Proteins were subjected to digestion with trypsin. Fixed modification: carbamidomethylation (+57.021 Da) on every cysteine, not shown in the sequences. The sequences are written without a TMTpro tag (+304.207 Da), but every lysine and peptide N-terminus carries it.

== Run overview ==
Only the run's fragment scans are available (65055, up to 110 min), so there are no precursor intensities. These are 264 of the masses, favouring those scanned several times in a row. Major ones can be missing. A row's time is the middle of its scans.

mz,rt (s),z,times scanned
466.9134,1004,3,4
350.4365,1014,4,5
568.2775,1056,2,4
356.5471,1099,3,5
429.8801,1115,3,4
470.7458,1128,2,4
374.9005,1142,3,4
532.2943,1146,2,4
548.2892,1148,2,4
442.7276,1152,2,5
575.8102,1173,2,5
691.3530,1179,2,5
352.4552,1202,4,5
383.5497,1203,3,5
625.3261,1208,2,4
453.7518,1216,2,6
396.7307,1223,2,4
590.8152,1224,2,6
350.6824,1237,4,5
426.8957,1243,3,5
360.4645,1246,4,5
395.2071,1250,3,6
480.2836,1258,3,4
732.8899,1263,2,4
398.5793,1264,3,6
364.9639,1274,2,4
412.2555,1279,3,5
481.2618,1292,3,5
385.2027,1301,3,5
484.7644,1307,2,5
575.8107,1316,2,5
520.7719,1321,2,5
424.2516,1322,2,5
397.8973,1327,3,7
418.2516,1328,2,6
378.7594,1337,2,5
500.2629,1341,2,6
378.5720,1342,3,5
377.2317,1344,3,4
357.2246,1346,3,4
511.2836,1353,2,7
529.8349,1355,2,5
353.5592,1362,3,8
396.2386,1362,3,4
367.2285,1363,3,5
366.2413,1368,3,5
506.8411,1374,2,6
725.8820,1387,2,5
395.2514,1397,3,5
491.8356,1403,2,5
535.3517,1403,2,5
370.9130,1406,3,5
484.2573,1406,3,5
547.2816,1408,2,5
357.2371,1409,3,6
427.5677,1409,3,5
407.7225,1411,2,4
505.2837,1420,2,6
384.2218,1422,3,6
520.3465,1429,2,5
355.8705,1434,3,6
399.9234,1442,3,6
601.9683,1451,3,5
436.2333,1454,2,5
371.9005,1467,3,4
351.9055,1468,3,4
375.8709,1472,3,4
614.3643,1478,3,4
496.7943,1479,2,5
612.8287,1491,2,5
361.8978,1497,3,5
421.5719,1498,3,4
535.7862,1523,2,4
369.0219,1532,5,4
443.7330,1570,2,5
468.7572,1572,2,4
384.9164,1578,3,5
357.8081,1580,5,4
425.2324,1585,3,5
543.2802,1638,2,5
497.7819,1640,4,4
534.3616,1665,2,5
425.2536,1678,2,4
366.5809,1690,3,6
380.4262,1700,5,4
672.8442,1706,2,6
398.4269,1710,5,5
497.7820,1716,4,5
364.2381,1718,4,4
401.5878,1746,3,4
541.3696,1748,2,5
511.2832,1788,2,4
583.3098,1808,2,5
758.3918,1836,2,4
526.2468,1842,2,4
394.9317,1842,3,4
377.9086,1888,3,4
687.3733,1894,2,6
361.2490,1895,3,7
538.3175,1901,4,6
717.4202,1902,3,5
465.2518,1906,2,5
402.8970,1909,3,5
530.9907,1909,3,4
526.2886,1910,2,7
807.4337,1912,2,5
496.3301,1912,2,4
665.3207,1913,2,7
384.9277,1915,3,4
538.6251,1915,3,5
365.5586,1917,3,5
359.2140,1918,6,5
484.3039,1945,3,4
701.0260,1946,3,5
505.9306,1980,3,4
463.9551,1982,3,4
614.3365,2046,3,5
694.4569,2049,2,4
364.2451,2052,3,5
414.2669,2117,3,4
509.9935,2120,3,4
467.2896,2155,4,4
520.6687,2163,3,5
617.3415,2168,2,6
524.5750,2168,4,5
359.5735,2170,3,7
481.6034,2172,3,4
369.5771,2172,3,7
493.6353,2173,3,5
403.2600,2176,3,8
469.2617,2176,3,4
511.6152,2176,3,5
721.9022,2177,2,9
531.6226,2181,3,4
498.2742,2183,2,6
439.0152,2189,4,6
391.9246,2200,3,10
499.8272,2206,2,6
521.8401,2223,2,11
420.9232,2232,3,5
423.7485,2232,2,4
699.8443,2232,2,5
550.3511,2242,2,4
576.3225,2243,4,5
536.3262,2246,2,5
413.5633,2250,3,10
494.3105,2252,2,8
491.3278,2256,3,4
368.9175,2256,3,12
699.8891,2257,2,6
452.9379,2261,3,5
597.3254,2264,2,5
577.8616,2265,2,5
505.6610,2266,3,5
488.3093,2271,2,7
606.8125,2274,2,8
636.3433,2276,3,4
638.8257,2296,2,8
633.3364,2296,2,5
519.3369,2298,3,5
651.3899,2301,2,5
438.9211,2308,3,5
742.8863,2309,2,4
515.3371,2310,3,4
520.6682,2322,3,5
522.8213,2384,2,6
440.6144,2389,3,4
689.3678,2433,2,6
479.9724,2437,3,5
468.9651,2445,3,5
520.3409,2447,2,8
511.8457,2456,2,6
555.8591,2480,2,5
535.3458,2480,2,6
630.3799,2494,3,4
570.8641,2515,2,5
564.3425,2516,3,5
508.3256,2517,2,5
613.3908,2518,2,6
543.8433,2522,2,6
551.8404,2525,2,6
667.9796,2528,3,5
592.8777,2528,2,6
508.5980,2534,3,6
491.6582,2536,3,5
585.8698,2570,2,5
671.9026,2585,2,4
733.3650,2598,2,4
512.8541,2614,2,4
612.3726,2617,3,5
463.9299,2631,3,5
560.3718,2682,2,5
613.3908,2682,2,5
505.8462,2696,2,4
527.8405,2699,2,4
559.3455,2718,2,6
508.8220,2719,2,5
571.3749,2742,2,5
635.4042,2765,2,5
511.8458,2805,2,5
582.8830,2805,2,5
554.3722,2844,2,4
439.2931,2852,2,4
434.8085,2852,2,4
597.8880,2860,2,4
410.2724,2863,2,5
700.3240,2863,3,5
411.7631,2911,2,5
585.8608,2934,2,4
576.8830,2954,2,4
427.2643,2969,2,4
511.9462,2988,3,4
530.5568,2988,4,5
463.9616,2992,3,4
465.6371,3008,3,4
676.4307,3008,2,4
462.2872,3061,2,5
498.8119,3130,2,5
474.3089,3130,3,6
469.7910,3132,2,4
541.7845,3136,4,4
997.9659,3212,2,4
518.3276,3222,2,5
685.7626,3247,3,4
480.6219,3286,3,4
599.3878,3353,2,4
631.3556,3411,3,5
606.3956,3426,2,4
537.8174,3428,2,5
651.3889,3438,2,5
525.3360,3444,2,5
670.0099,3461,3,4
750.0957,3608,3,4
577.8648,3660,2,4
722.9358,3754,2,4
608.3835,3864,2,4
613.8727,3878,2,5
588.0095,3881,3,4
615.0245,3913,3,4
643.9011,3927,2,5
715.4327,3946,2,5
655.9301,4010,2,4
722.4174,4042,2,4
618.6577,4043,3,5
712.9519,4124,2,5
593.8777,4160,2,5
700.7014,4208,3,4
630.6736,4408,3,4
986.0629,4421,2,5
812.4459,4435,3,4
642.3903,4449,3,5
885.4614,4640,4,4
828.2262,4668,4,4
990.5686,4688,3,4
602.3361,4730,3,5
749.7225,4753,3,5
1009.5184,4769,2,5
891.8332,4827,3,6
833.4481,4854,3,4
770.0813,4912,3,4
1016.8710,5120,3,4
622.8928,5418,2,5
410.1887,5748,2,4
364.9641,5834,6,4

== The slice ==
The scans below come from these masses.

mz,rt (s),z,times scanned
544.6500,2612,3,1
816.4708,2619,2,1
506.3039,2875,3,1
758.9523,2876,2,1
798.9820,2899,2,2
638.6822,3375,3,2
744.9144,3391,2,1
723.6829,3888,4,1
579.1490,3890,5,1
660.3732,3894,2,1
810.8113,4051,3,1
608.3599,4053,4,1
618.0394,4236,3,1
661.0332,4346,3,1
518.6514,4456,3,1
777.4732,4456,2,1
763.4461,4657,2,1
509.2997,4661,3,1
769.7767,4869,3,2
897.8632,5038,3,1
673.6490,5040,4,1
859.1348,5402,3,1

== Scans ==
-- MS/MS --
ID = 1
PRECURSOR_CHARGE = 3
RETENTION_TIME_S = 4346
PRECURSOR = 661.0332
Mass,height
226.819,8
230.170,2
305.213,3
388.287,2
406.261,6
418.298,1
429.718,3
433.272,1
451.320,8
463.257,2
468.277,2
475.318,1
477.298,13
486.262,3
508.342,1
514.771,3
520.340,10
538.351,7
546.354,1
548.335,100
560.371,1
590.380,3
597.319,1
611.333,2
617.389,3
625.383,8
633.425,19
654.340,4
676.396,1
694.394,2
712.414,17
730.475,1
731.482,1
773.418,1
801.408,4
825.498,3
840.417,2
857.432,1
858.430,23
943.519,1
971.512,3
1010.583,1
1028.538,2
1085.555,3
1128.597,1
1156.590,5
Match: YEGFGIGGAISSSK
P(correct): 0.99
Peak annotations:
tag ion: 305.213
y1: 451.320
b1: 468.277
y2-H2O: 520.340
y2: 538.351
b2: 597.319
y3: 625.383
b3: 654.340
y4: 712.414
a4: 773.418
b4: 801.408
y5: 825.498
b5-H2O: 840.417
b5: 858.430
a6: 943.519
b6: 971.512
y8: 1010.583
b7: 1028.538
b8: 1085.555
a9: 1128.597
b9: 1156.590

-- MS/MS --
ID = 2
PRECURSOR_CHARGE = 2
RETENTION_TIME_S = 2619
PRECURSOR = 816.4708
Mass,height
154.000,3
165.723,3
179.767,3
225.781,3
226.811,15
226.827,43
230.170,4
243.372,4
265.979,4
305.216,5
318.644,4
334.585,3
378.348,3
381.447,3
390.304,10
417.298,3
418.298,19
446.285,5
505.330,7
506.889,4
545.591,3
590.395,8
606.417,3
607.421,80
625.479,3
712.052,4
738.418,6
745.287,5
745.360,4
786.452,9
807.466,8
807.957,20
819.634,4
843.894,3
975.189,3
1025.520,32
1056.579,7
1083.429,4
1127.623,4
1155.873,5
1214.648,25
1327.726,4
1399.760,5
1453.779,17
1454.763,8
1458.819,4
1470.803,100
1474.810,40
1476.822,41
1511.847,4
Match: ISAGGYGDKR
P(correct): 0.90
Peak annotations:
tag ion: 305.216
a1: 390.304
b1: 418.298
b2: 505.330
y2-NH3: 590.395
y2: 607.421
precursor-H2O++: 807.466
precursor-NH3++: 807.957
b8: 1025.520
y7: 1056.579
y8: 1127.623
y9: 1214.648

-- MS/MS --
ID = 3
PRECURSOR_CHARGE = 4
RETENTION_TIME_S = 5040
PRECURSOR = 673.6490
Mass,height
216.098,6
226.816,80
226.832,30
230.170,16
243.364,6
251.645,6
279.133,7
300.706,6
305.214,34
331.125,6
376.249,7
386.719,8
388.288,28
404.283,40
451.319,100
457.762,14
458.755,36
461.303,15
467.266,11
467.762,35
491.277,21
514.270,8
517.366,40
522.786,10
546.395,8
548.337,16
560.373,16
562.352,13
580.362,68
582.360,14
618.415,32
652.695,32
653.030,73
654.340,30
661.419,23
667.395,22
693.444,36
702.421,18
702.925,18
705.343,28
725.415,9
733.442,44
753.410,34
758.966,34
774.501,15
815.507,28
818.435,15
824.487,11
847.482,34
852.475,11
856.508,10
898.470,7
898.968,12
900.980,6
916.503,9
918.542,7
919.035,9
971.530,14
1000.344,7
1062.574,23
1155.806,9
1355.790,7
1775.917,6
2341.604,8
Match: VLTDNSQILKDYLEK
P(correct): 0.99
Peak annotations:
tag ion: 305.214
internal TDN: 331.125
b1: 404.283
y1: 451.319
b2: 517.366
y2-H2O: 562.352
y2: 580.362
b3: 618.415
internal LKD: 661.419
y3: 693.444
y6++: 702.421
y6++ 13C: 702.925
b4: 733.442
y7++: 758.966
internal ILKD: 774.501
y8++: 815.507
internal LKDY: 824.487
b5: 847.482
y4: 856.508
b6-H2O: 916.503
b11++: 918.542
y5: 971.530
b7: 1062.574

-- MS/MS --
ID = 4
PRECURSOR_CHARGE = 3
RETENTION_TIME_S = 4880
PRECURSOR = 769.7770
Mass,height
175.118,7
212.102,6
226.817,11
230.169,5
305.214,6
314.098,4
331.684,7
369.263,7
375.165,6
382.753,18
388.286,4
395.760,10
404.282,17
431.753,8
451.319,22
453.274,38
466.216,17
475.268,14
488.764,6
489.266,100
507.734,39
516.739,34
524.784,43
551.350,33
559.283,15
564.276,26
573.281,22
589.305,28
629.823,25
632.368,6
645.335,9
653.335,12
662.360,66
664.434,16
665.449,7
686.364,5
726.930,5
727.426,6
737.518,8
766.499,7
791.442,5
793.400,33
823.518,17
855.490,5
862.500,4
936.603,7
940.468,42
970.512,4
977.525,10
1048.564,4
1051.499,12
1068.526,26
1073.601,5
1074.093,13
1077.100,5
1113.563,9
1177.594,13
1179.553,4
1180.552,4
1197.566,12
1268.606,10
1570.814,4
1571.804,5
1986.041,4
Match: EMHGGDTIIILGTTLK
P(correct): 0.99
Peak annotations:
tag ion: 305.214
y1: 451.319
b6++: 466.216
b7-H2O++: 507.734
b7++: 516.739
b8-H2O++: 564.276
b8++: 573.281
b9++: 629.823
y3: 665.449
b10++: 686.364
y4: 766.499
y5: 823.518
y6: 936.603

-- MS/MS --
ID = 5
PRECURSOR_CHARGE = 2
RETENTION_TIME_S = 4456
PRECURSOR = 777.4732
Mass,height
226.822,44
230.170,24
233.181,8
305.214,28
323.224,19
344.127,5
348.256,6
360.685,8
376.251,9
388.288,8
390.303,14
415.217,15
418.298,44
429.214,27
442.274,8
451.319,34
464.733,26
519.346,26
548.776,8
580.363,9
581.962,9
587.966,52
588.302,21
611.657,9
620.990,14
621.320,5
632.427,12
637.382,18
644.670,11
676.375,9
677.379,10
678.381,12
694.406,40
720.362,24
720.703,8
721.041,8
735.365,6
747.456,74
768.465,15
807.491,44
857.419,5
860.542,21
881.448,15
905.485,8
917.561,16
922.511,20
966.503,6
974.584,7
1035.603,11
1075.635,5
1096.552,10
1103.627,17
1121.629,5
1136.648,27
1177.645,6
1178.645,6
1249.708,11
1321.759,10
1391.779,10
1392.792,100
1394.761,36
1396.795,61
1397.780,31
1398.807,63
Match: LTLDLGGEK
P(correct): 0.99
Peak annotations:
tag ion: 305.214
a1: 390.303
b1: 418.298
y1: 451.319
b2: 519.346
y2: 580.363
b3: 632.427
y3: 637.382
y4-NH3: 677.379
y4: 694.406
b4: 747.456
precursor-H2O++: 768.465
y5: 807.491
b5: 860.542
y6-NH3: 905.485
b6: 917.561
y6: 922.511
b7: 974.584
y7: 1035.603
a8: 1075.635
b8: 1103.627
y8: 1136.648

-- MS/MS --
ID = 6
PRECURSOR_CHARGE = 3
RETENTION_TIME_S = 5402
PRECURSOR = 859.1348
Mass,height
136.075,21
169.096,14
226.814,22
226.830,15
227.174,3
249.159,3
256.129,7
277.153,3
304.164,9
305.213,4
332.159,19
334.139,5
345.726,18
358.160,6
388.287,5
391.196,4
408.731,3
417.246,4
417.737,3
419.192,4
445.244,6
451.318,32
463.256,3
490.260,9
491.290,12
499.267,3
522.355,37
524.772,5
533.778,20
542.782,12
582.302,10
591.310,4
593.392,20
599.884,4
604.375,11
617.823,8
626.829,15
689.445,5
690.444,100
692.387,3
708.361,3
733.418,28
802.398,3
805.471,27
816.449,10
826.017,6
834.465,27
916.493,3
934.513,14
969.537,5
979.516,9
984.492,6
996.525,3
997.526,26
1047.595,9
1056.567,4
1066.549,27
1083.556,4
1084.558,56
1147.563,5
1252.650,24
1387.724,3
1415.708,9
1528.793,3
Match: WLETYSPAYLLEDPAAK
P(correct): 0.99
Peak annotations:
imm Y: 136.075
internal PA: 169.096
internal LL: 227.174
internal YL-CO: 249.159
internal SPA: 256.129
internal YL: 277.153
tag ion: 305.213
internal PAY: 332.159
y4++: 345.726
internal LED: 358.160
internal YSPA: 419.192
internal PAYL: 445.244
y1: 451.318
b1: 491.290
y2: 522.355
y3: 593.392
b2: 604.375
y4: 690.444
b3: 733.418
y5: 805.471
b4-H2O: 816.449
b4: 834.465
y6-H2O: 916.493
y6: 934.513
a5: 969.537
b5-H2O: 979.516
b5: 997.526
y7: 1047.595
a6: 1056.567
b6-H2O: 1066.549
b6: 1084.558
b8: 1252.650
a9: 1387.724
b9: 1415.708
b10: 1528.793

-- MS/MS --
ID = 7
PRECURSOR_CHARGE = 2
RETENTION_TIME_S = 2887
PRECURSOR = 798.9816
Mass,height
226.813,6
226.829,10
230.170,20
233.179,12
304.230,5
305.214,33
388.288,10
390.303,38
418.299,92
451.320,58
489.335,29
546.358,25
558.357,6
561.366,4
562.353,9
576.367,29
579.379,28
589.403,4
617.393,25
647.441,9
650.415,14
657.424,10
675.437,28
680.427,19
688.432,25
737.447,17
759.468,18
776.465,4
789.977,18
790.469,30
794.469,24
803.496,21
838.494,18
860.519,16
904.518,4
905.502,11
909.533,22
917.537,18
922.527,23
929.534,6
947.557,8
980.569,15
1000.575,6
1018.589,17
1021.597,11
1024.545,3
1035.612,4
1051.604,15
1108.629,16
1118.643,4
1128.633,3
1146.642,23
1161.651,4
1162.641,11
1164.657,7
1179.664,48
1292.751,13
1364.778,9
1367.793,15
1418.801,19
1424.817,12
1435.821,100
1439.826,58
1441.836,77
Match: LQAAATSAQK
P(correct): 0.99
Peak annotations:
tag ion: 305.214
a1: 390.303
b1: 418.299
y1: 451.320
b2: 546.358
y2-H2O: 561.366
y2-NH3: 562.353
y2: 579.379
a3: 589.403
b3: 617.393
y3: 650.415
b4: 688.432
y4: 737.447
b5: 759.468
precursor-H2O++: 789.977
precursor-NH3++: 790.469
y5: 838.494
b6: 860.519
y6: 909.533
b7-H2O: 929.534
b7: 947.557
y7: 980.569
b8-H2O: 1000.575
b8: 1018.589
y8: 1051.604
a9: 1118.643
b9-H2O: 1128.633
b9: 1146.642
y9-H2O: 1161.651
y9-NH3: 1162.641
y9: 1179.664
Apparently also in the isolation window: IASVQNTQK, 2+, precursor 798.98. Ions: b2 489.335, b3 576.367, b4 675.437, y3 680.427, y4 794.469, b5 803.496, b6 917.537, y5 922.527, y6 1021.597, y7 1108.629

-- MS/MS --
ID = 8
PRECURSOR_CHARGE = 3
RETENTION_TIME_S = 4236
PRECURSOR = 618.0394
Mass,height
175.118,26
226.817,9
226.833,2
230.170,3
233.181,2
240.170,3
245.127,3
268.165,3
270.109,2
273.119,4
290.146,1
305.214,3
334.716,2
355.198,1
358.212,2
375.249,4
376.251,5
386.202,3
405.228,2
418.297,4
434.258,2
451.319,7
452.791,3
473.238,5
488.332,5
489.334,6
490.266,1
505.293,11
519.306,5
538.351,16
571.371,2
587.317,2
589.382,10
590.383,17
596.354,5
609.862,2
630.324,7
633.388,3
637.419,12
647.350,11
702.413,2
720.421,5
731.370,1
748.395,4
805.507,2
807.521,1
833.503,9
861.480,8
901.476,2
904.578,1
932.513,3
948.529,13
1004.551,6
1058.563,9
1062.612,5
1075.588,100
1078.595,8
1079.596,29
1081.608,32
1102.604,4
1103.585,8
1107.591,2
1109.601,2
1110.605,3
Match: ITNSLDPGIVSK
P(correct): 0.99
Peak annotations:
tag ion: 305.214
b1: 418.297
y1: 451.319
y6++: 452.791
y2: 538.351
b3: 633.388
y3: 637.419
b4-H2O: 702.413
b4: 720.421
a5: 805.507
y5: 807.521
b5: 833.503
y6: 904.578
b6: 948.529
b8: 1102.604

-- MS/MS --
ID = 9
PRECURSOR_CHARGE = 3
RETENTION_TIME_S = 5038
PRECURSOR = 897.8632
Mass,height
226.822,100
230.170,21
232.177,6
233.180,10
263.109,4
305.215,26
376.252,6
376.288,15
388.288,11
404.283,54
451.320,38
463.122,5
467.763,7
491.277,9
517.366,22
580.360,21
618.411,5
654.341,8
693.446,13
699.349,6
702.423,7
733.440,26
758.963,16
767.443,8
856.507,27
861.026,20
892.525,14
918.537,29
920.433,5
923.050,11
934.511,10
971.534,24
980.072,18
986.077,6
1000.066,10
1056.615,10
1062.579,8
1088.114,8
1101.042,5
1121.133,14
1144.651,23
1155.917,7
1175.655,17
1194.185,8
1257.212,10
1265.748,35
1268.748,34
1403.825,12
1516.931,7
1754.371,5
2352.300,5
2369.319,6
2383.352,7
Same neutral mass as scan 3, at another charge and at about the same time. The peaks in common include that scan's b11++, y1, y2, y3, y4, y5, y6++ and y7++.
Match: VLTDNSQILKDYLEK
P(correct): 0.99
Peak annotations:
tag ion: 305.215
a1: 376.288
b1: 404.283
y1: 451.320
b2: 517.366
y2: 580.360
b3: 618.411
y3: 693.446
y6++: 702.423
b4: 733.440
y7++: 758.963
y4: 856.507
b10++: 861.026
b11++: 918.537
y10++: 923.050
b6: 934.511
y5: 971.534
y11++: 980.072
b12++: 1000.066
b13++: 1056.615
b7: 1062.579
y13++: 1088.114
b14++: 1121.133
y14++: 1144.651
b8: 1175.655
y6: 1403.825
y7: 1516.931

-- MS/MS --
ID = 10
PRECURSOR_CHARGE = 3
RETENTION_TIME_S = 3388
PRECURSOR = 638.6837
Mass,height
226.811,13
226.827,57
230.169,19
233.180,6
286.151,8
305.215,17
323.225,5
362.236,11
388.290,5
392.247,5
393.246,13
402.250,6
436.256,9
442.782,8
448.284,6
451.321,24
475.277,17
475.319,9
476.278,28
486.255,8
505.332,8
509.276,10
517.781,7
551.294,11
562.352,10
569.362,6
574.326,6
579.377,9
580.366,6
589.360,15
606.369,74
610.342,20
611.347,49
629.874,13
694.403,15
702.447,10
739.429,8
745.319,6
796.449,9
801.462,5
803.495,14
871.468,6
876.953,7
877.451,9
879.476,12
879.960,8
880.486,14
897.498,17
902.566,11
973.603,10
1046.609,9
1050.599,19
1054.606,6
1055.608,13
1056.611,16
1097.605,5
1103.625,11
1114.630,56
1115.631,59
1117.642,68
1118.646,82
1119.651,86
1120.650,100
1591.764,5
Match: SIYAGTHWDQK
P(correct): 0.90
Peak annotations:
tag ion: 305.215
b1: 392.247
y1: 451.321
b2: 505.332
y5++: 509.276
b7++: 517.781
y2-NH3: 562.352
y2: 579.377
y3: 694.403
b4: 739.429
b5: 796.449
b6-H2O: 879.476
y4: 880.486
b6: 897.498

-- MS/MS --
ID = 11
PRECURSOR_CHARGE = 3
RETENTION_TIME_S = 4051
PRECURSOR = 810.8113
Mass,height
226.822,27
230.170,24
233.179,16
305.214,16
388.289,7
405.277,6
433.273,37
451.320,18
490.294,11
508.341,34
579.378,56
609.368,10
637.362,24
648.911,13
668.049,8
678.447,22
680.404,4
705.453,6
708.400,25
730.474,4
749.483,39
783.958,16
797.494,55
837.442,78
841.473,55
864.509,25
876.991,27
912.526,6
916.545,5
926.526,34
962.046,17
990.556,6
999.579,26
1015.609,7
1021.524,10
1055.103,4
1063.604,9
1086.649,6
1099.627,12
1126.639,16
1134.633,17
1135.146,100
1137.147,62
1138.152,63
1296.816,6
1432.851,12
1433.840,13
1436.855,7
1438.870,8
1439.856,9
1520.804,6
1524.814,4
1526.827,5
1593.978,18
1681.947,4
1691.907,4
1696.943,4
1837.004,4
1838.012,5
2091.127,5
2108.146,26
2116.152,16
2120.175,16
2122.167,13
Match: QGFAEPSLKDAVAGK
P(correct): 0.99
Peak annotations:
tag ion: 305.214
a1: 405.277
b1: 433.273
y1: 451.320
b2: 490.294
y2: 508.341
y3: 579.378
a3: 609.368
b3: 637.362
y7++: 648.911
y4: 678.447
a4: 680.404
y8++: 705.453
b4: 708.400
internal PSLK: 730.474
y5: 749.483
b9++: 783.958
y10++: 797.494
b5: 837.442
b10++: 841.473
y6: 864.509
b11++: 876.991
internal PSLKDA: 916.545
b12++: 926.526
b13++: 962.046
b14++: 990.556
y14++: 999.579
b7: 1021.524
y7: 1296.816
y10: 1593.978
b10: 1681.947

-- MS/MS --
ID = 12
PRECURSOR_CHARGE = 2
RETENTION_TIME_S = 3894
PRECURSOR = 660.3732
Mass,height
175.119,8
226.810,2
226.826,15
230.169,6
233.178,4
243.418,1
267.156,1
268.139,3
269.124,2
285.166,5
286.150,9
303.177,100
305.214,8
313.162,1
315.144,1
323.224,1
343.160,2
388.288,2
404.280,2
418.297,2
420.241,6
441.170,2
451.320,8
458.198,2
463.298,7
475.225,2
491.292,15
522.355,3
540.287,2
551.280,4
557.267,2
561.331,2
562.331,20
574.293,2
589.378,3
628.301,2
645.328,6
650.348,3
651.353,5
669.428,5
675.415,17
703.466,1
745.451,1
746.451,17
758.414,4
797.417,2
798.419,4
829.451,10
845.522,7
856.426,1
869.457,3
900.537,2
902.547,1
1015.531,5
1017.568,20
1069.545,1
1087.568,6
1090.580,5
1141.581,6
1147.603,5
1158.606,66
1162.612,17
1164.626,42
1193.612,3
Match: WAIAVGDQR
P(correct): 0.99
Peak annotations:
y1: 175.119
y2-H2O: 285.166
y2-NH3: 286.150
y2: 303.177
tag ion: 305.214
internal AVGD: 343.160
y4-NH3: 458.198
a1: 463.298
y4: 475.225
b1: 491.292
y5-NH3: 557.267
b2: 562.331
y5: 574.293
y6-NH3: 628.301
y6: 645.328
b3: 675.415
b4: 746.451
y7: 758.414
y8: 829.451
b5: 845.522
b6: 902.547
b7: 1017.568

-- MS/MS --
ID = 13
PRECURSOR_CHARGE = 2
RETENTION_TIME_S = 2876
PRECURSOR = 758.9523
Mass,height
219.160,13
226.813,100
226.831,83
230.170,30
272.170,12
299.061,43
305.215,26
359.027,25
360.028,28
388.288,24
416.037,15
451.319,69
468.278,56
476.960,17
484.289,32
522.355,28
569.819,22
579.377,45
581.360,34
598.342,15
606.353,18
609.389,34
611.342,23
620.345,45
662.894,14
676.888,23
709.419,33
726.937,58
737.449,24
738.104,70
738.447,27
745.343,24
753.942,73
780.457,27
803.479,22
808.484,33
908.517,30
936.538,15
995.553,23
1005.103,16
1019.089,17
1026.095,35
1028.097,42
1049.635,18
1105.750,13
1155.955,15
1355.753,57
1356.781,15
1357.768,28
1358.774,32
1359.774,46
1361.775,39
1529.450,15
Match: YIQAQSAK
P(correct): 0.99
Peak annotations:
tag ion: 305.215
y1: 451.319
b1: 468.278
y2: 522.355
b2: 581.360
y3: 609.389
b3: 709.419
y4: 737.449
b4: 780.457
y5: 808.484
b5: 908.517
y6: 936.538
b6: 995.553
y7: 1049.635

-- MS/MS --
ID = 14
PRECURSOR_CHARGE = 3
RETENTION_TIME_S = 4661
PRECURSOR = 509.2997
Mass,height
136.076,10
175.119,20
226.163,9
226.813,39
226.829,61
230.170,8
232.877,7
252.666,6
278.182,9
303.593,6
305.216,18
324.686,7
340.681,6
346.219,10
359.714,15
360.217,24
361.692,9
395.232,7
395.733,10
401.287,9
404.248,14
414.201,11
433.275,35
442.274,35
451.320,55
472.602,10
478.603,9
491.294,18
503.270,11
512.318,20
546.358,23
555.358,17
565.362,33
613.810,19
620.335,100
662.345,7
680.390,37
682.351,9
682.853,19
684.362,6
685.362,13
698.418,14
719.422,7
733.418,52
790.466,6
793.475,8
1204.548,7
Match: WEILDGGK
P(correct): 0.99
Peak annotations:
y1++: 226.163
tag ion: 305.216
y1: 451.320
b1: 491.294
y3: 565.362
b2: 620.335
y4: 680.390
b3: 733.418
y5: 793.475

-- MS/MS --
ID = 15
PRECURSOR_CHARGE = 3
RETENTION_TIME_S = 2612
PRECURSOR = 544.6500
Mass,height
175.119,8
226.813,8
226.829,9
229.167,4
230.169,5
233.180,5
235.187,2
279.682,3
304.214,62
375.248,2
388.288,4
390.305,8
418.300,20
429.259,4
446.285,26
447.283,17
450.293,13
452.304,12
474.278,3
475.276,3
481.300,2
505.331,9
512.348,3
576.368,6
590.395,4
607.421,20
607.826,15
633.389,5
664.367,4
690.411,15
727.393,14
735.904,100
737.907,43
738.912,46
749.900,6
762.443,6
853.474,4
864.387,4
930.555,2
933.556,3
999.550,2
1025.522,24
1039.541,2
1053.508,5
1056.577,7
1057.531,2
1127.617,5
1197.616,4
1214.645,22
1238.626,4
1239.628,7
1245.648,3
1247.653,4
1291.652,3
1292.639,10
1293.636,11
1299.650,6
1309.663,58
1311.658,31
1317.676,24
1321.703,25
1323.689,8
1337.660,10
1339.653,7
The same neutral mass as scan 2, at another charge and at about the same time. The peaks in common include that scan's b1, b2, b8, y2, y7, y8 and y9.
Match: ISAGGYGDKR
P(correct): 0.99
Peak annotations:
y1: 175.119
y2++: 304.214
a1: 390.305
b1: 418.300
b2: 505.331
b3: 576.368
y2-NH3: 590.395
y2: 607.421
y9++: 607.826
b4: 633.389
b5: 690.411
y4-NH3: 762.443
b6: 853.474
y6: 999.550
b8: 1025.522
y7-NH3: 1039.541
y7: 1056.577
y8: 1127.617
y9-NH3: 1197.616
y9: 1214.645

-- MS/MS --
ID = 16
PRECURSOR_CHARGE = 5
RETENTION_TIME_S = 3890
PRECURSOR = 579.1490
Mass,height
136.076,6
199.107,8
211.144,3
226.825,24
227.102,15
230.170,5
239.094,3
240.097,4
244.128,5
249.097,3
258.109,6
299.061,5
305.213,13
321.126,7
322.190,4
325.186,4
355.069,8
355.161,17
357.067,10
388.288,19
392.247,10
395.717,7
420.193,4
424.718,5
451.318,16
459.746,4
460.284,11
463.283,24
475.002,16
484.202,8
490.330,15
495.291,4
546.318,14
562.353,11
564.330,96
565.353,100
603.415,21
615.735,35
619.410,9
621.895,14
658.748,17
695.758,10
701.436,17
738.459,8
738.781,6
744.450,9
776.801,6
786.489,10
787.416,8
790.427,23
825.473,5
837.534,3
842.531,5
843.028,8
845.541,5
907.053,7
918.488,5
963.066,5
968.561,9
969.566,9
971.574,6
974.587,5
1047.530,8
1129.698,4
Match: SATPEQELGKLPLGSRPAK
P(correct): 0.99
Peak annotations:
internal TP: 199.107
internal LP: 211.144
internal PE: 227.102
internal EQ-H2O: 240.097
internal EQ: 258.109
tag ion: 305.213
internal PEQ: 355.161
b1: 392.247
y1: 451.318
y6++: 460.284
b2: 463.283
internal PEQE: 484.202
internal GK: 490.330
b3-H2O: 546.318
b3: 564.330
y8++: 565.353
internal LGK: 603.415
y12+++: 615.735
y3: 619.410
y9++: 621.895
y13+++: 658.748
y14+++: 701.436
y15+++: 744.450
y16+++: 776.801
b5: 790.427
b10++: 825.473
b6: 918.488
b7: 1047.530
y8: 1129.698

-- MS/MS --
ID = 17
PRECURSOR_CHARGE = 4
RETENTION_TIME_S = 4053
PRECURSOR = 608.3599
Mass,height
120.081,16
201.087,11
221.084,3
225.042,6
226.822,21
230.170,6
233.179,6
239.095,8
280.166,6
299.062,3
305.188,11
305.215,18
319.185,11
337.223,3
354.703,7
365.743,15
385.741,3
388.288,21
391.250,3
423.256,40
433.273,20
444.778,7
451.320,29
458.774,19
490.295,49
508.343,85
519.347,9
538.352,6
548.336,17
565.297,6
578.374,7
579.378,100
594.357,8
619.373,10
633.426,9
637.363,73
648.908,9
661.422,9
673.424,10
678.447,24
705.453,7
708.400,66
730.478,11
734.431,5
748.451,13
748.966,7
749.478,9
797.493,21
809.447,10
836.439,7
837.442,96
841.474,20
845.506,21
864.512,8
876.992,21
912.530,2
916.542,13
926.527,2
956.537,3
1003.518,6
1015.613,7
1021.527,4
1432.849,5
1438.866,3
Same neutral mass as scan 11, in a different charge state and at about the same time. The peaks in common include that scan's y2, y3, y4, y5, y6, y7++, y8++ and y10++.
Match: QGFAEPSLKDAVAGK
P(correct): 0.99
Peak annotations:
imm F: 120.081
internal AE: 201.087
tag ion: 305.215
b1: 433.273
y1: 451.320
b2: 490.295
y2: 508.343
internal KD: 548.336
y3: 579.378
internal KDA: 619.373
internal SLK: 633.426
b3: 637.363
y7++: 648.908
y4-NH3: 661.422
y4: 678.447
y8++: 705.453
b4: 708.400
internal PSLK: 730.478
internal SLKD: 748.451
y9++: 748.966
y5: 749.478
y10++: 797.493
a5: 809.447
b5: 837.442
b10++: 841.474
internal PSLKD: 845.506
y6: 864.512
b11++: 876.992
internal PSLKDA: 916.542
b12++: 926.527
b7-H2O: 1003.518
b7: 1021.527

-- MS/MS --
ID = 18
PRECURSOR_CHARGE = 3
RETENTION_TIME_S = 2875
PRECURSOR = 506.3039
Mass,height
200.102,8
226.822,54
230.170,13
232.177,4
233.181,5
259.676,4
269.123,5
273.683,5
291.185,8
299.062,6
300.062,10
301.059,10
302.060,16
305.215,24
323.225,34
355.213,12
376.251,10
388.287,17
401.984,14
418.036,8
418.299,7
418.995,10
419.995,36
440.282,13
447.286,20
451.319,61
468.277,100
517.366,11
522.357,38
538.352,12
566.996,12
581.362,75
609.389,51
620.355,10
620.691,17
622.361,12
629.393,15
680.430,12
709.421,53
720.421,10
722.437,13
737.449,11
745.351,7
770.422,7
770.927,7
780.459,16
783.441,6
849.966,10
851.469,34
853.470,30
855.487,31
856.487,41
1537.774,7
The same neutral mass as scan 13, at another charge and at about the same time. The peaks in common include that scan's b1, b2, b3, b4, y1, y2, y3 and y4.
Match: YIQAQSAK
P(correct): 0.99
Peak annotations:
internal QA: 200.102
tag ion: 305.215
a1: 440.282
y1: 451.319
b1: 468.277
y2: 522.357
b2: 581.362
y3: 609.389
b3: 709.421
y4-NH3: 720.421
y4: 737.449
b4: 780.459

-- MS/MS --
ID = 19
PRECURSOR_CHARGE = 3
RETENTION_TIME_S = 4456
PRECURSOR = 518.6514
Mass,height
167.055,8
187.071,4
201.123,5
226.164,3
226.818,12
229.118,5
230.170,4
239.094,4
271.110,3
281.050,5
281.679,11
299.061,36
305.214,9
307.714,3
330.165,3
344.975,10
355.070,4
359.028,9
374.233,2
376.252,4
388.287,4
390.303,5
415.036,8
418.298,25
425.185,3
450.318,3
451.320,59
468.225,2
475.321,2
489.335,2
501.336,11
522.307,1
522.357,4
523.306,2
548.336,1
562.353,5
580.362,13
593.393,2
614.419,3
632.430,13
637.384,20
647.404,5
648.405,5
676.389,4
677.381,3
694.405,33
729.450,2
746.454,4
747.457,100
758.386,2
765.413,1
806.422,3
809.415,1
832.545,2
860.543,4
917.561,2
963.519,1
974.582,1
Same neutral mass as scan 5, at another charge and at about the same time. The peaks in common include scan 5's b4, b5, b6, b7, y1, y2, y3 and y4.
Match: LTLDLGGEK
P(correct): 0.99
Peak annotations:
internal GE: 187.071
internal LD-CO: 201.123
y1++: 226.164
internal LD: 229.118
y2-H2O++: 281.679
tag ion: 305.214
internal TLD: 330.165
a1: 390.303
b1: 418.298
y1: 451.320
b2-H2O: 501.336
y2-H2O: 562.353
y2: 580.362
b3-H2O: 614.419
b3: 632.430
y3: 637.384
y4-H2O: 676.389
y4-NH3: 677.381
y4: 694.405
b4-H2O: 729.450
b4: 747.457
a5: 832.545
b5: 860.543
b6: 917.561
b7: 974.582

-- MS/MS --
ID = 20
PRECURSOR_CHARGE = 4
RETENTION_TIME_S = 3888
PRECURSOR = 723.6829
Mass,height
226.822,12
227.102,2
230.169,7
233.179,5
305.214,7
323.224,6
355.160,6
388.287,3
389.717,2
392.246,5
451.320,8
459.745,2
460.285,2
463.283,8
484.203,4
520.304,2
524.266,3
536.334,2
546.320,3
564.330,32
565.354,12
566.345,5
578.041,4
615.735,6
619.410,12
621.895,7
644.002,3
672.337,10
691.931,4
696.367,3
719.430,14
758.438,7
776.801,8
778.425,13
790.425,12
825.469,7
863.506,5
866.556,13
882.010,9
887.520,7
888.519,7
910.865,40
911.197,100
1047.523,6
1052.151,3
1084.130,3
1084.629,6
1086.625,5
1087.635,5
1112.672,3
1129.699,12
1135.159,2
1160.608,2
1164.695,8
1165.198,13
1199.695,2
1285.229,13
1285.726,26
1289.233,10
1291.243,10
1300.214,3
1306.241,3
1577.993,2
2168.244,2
Same neutral mass as scan 16, at another charge and at about the same time. Shared peaks include that scan's y1, y3, y6++, y8, y8++, y9++, y12+++ and y16+++.
Match: SATPEQELGKLPLGSRPAK
P(correct): 0.99
Peak annotations:
tag ion: 305.214
internal PEQ: 355.160
b1: 392.246
y1: 451.320
y6++: 460.285
b2: 463.283
internal PEQE: 484.203
a3: 536.334
b3-H2O: 546.320
b3: 564.330
y8++: 565.354
y11+++: 578.041
y12+++: 615.735
y3: 619.410
y9++: 621.895
precursor-NH3++++: 719.430
b16+++: 758.438
y16+++: 776.801
b5: 790.425
b10++: 825.469
y11++: 866.556
b11++: 882.010
b7: 1047.523
y8-NH3: 1112.672
y8: 1129.699
b8: 1160.608
y16++: 1164.695
y16++ 13C: 1165.198

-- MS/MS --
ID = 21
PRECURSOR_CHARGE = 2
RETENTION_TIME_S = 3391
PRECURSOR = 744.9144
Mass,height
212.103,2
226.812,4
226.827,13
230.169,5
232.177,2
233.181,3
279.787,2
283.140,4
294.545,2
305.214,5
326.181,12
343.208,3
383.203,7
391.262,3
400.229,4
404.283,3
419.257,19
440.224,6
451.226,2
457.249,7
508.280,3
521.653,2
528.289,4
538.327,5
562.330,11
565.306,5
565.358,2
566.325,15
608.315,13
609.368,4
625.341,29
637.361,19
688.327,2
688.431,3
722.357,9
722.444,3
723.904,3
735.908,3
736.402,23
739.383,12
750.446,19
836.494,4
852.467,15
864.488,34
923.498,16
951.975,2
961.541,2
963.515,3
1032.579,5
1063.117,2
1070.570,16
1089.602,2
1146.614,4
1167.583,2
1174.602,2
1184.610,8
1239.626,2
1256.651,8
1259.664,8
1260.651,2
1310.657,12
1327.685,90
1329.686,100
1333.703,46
Match: NFALNPAGGPAR
P(correct): 0.99
Peak annotations:
internal NP: 212.103
internal NPA: 283.140
tag ion: 305.214
y3-NH3: 326.181
y3: 343.208
y4-NH3: 383.203
a1: 391.262
y4: 400.229
b1: 419.257
y5-NH3: 440.224
internal PAGGPA: 451.226
y5: 457.249
y6: 528.289
a2: 538.327
b2: 566.325
y7-NH3: 608.315
a3: 609.368
y7: 625.341
b3: 637.361
y8-NH3: 722.357
precursor-H2O++: 735.908
precursor-NH3++: 736.402
y8: 739.383
b4: 750.446
a5: 836.494
y9: 852.467
b5: 864.488
y10: 923.498
b6: 961.541
b7: 1032.579
y11: 1070.570
b8: 1089.602
b9: 1146.614

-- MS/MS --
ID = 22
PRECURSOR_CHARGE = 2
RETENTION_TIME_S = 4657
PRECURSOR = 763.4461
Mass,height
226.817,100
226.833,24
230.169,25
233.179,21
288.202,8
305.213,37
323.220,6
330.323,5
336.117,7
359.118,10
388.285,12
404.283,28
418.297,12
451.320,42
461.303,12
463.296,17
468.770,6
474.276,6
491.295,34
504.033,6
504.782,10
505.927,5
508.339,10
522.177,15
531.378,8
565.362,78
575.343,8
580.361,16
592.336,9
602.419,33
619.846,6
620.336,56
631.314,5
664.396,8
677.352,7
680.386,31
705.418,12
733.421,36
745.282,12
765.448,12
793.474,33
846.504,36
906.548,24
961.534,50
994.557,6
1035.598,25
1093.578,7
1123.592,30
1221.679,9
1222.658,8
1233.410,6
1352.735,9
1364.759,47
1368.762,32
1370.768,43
Same neutral mass as scan 14, at another charge and at about the same time. Recurring here: scan 14's b1, b2, b3, y1, y3, y4 and y5.
Match: WEILDGGK
P(correct): 0.99
Peak annotations:
tag ion: 305.213
y1: 451.320
a1: 463.296
b1: 491.295
y2: 508.339
y3: 565.362
a2: 592.336
b2: 620.336
y4: 680.386
a3: 705.418
b3: 733.421
y5: 793.474
b4: 846.504
y6: 906.548
b5: 961.534
y7: 1035.598

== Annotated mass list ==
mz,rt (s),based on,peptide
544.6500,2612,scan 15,ISAGGYGDKR
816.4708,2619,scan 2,ISAGGYGDKR
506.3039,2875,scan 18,YIQAQSAK
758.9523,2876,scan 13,YIQAQSAK
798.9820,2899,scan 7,LQAAATSAQK
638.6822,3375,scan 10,SIYAGTHWDQK
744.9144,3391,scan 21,NFALNPAGGPAR
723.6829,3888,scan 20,SATPEQELGKLPLGSRPAK
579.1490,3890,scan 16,SATPEQELGKLPLGSRPAK
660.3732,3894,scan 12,WAIAVGDQR
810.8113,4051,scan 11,QGFAEPSLKDAVAGK
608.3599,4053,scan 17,QGFAEPSLKDAVAGK
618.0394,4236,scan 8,ITNSLDPGIVSK
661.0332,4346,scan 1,YEGFGIGGAISSSK
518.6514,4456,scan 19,LTLDLGGEK
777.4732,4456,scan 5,LTLDLGGEK
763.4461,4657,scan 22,WEILDGGK
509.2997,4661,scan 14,WEILDGGK
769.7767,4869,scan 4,EMHGGDTIIILGTTLK
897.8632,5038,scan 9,VLTDNSQILKDYLEK
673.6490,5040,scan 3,VLTDNSQILKDYLEK
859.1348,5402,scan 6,WLETYSPAYLLEDPAAK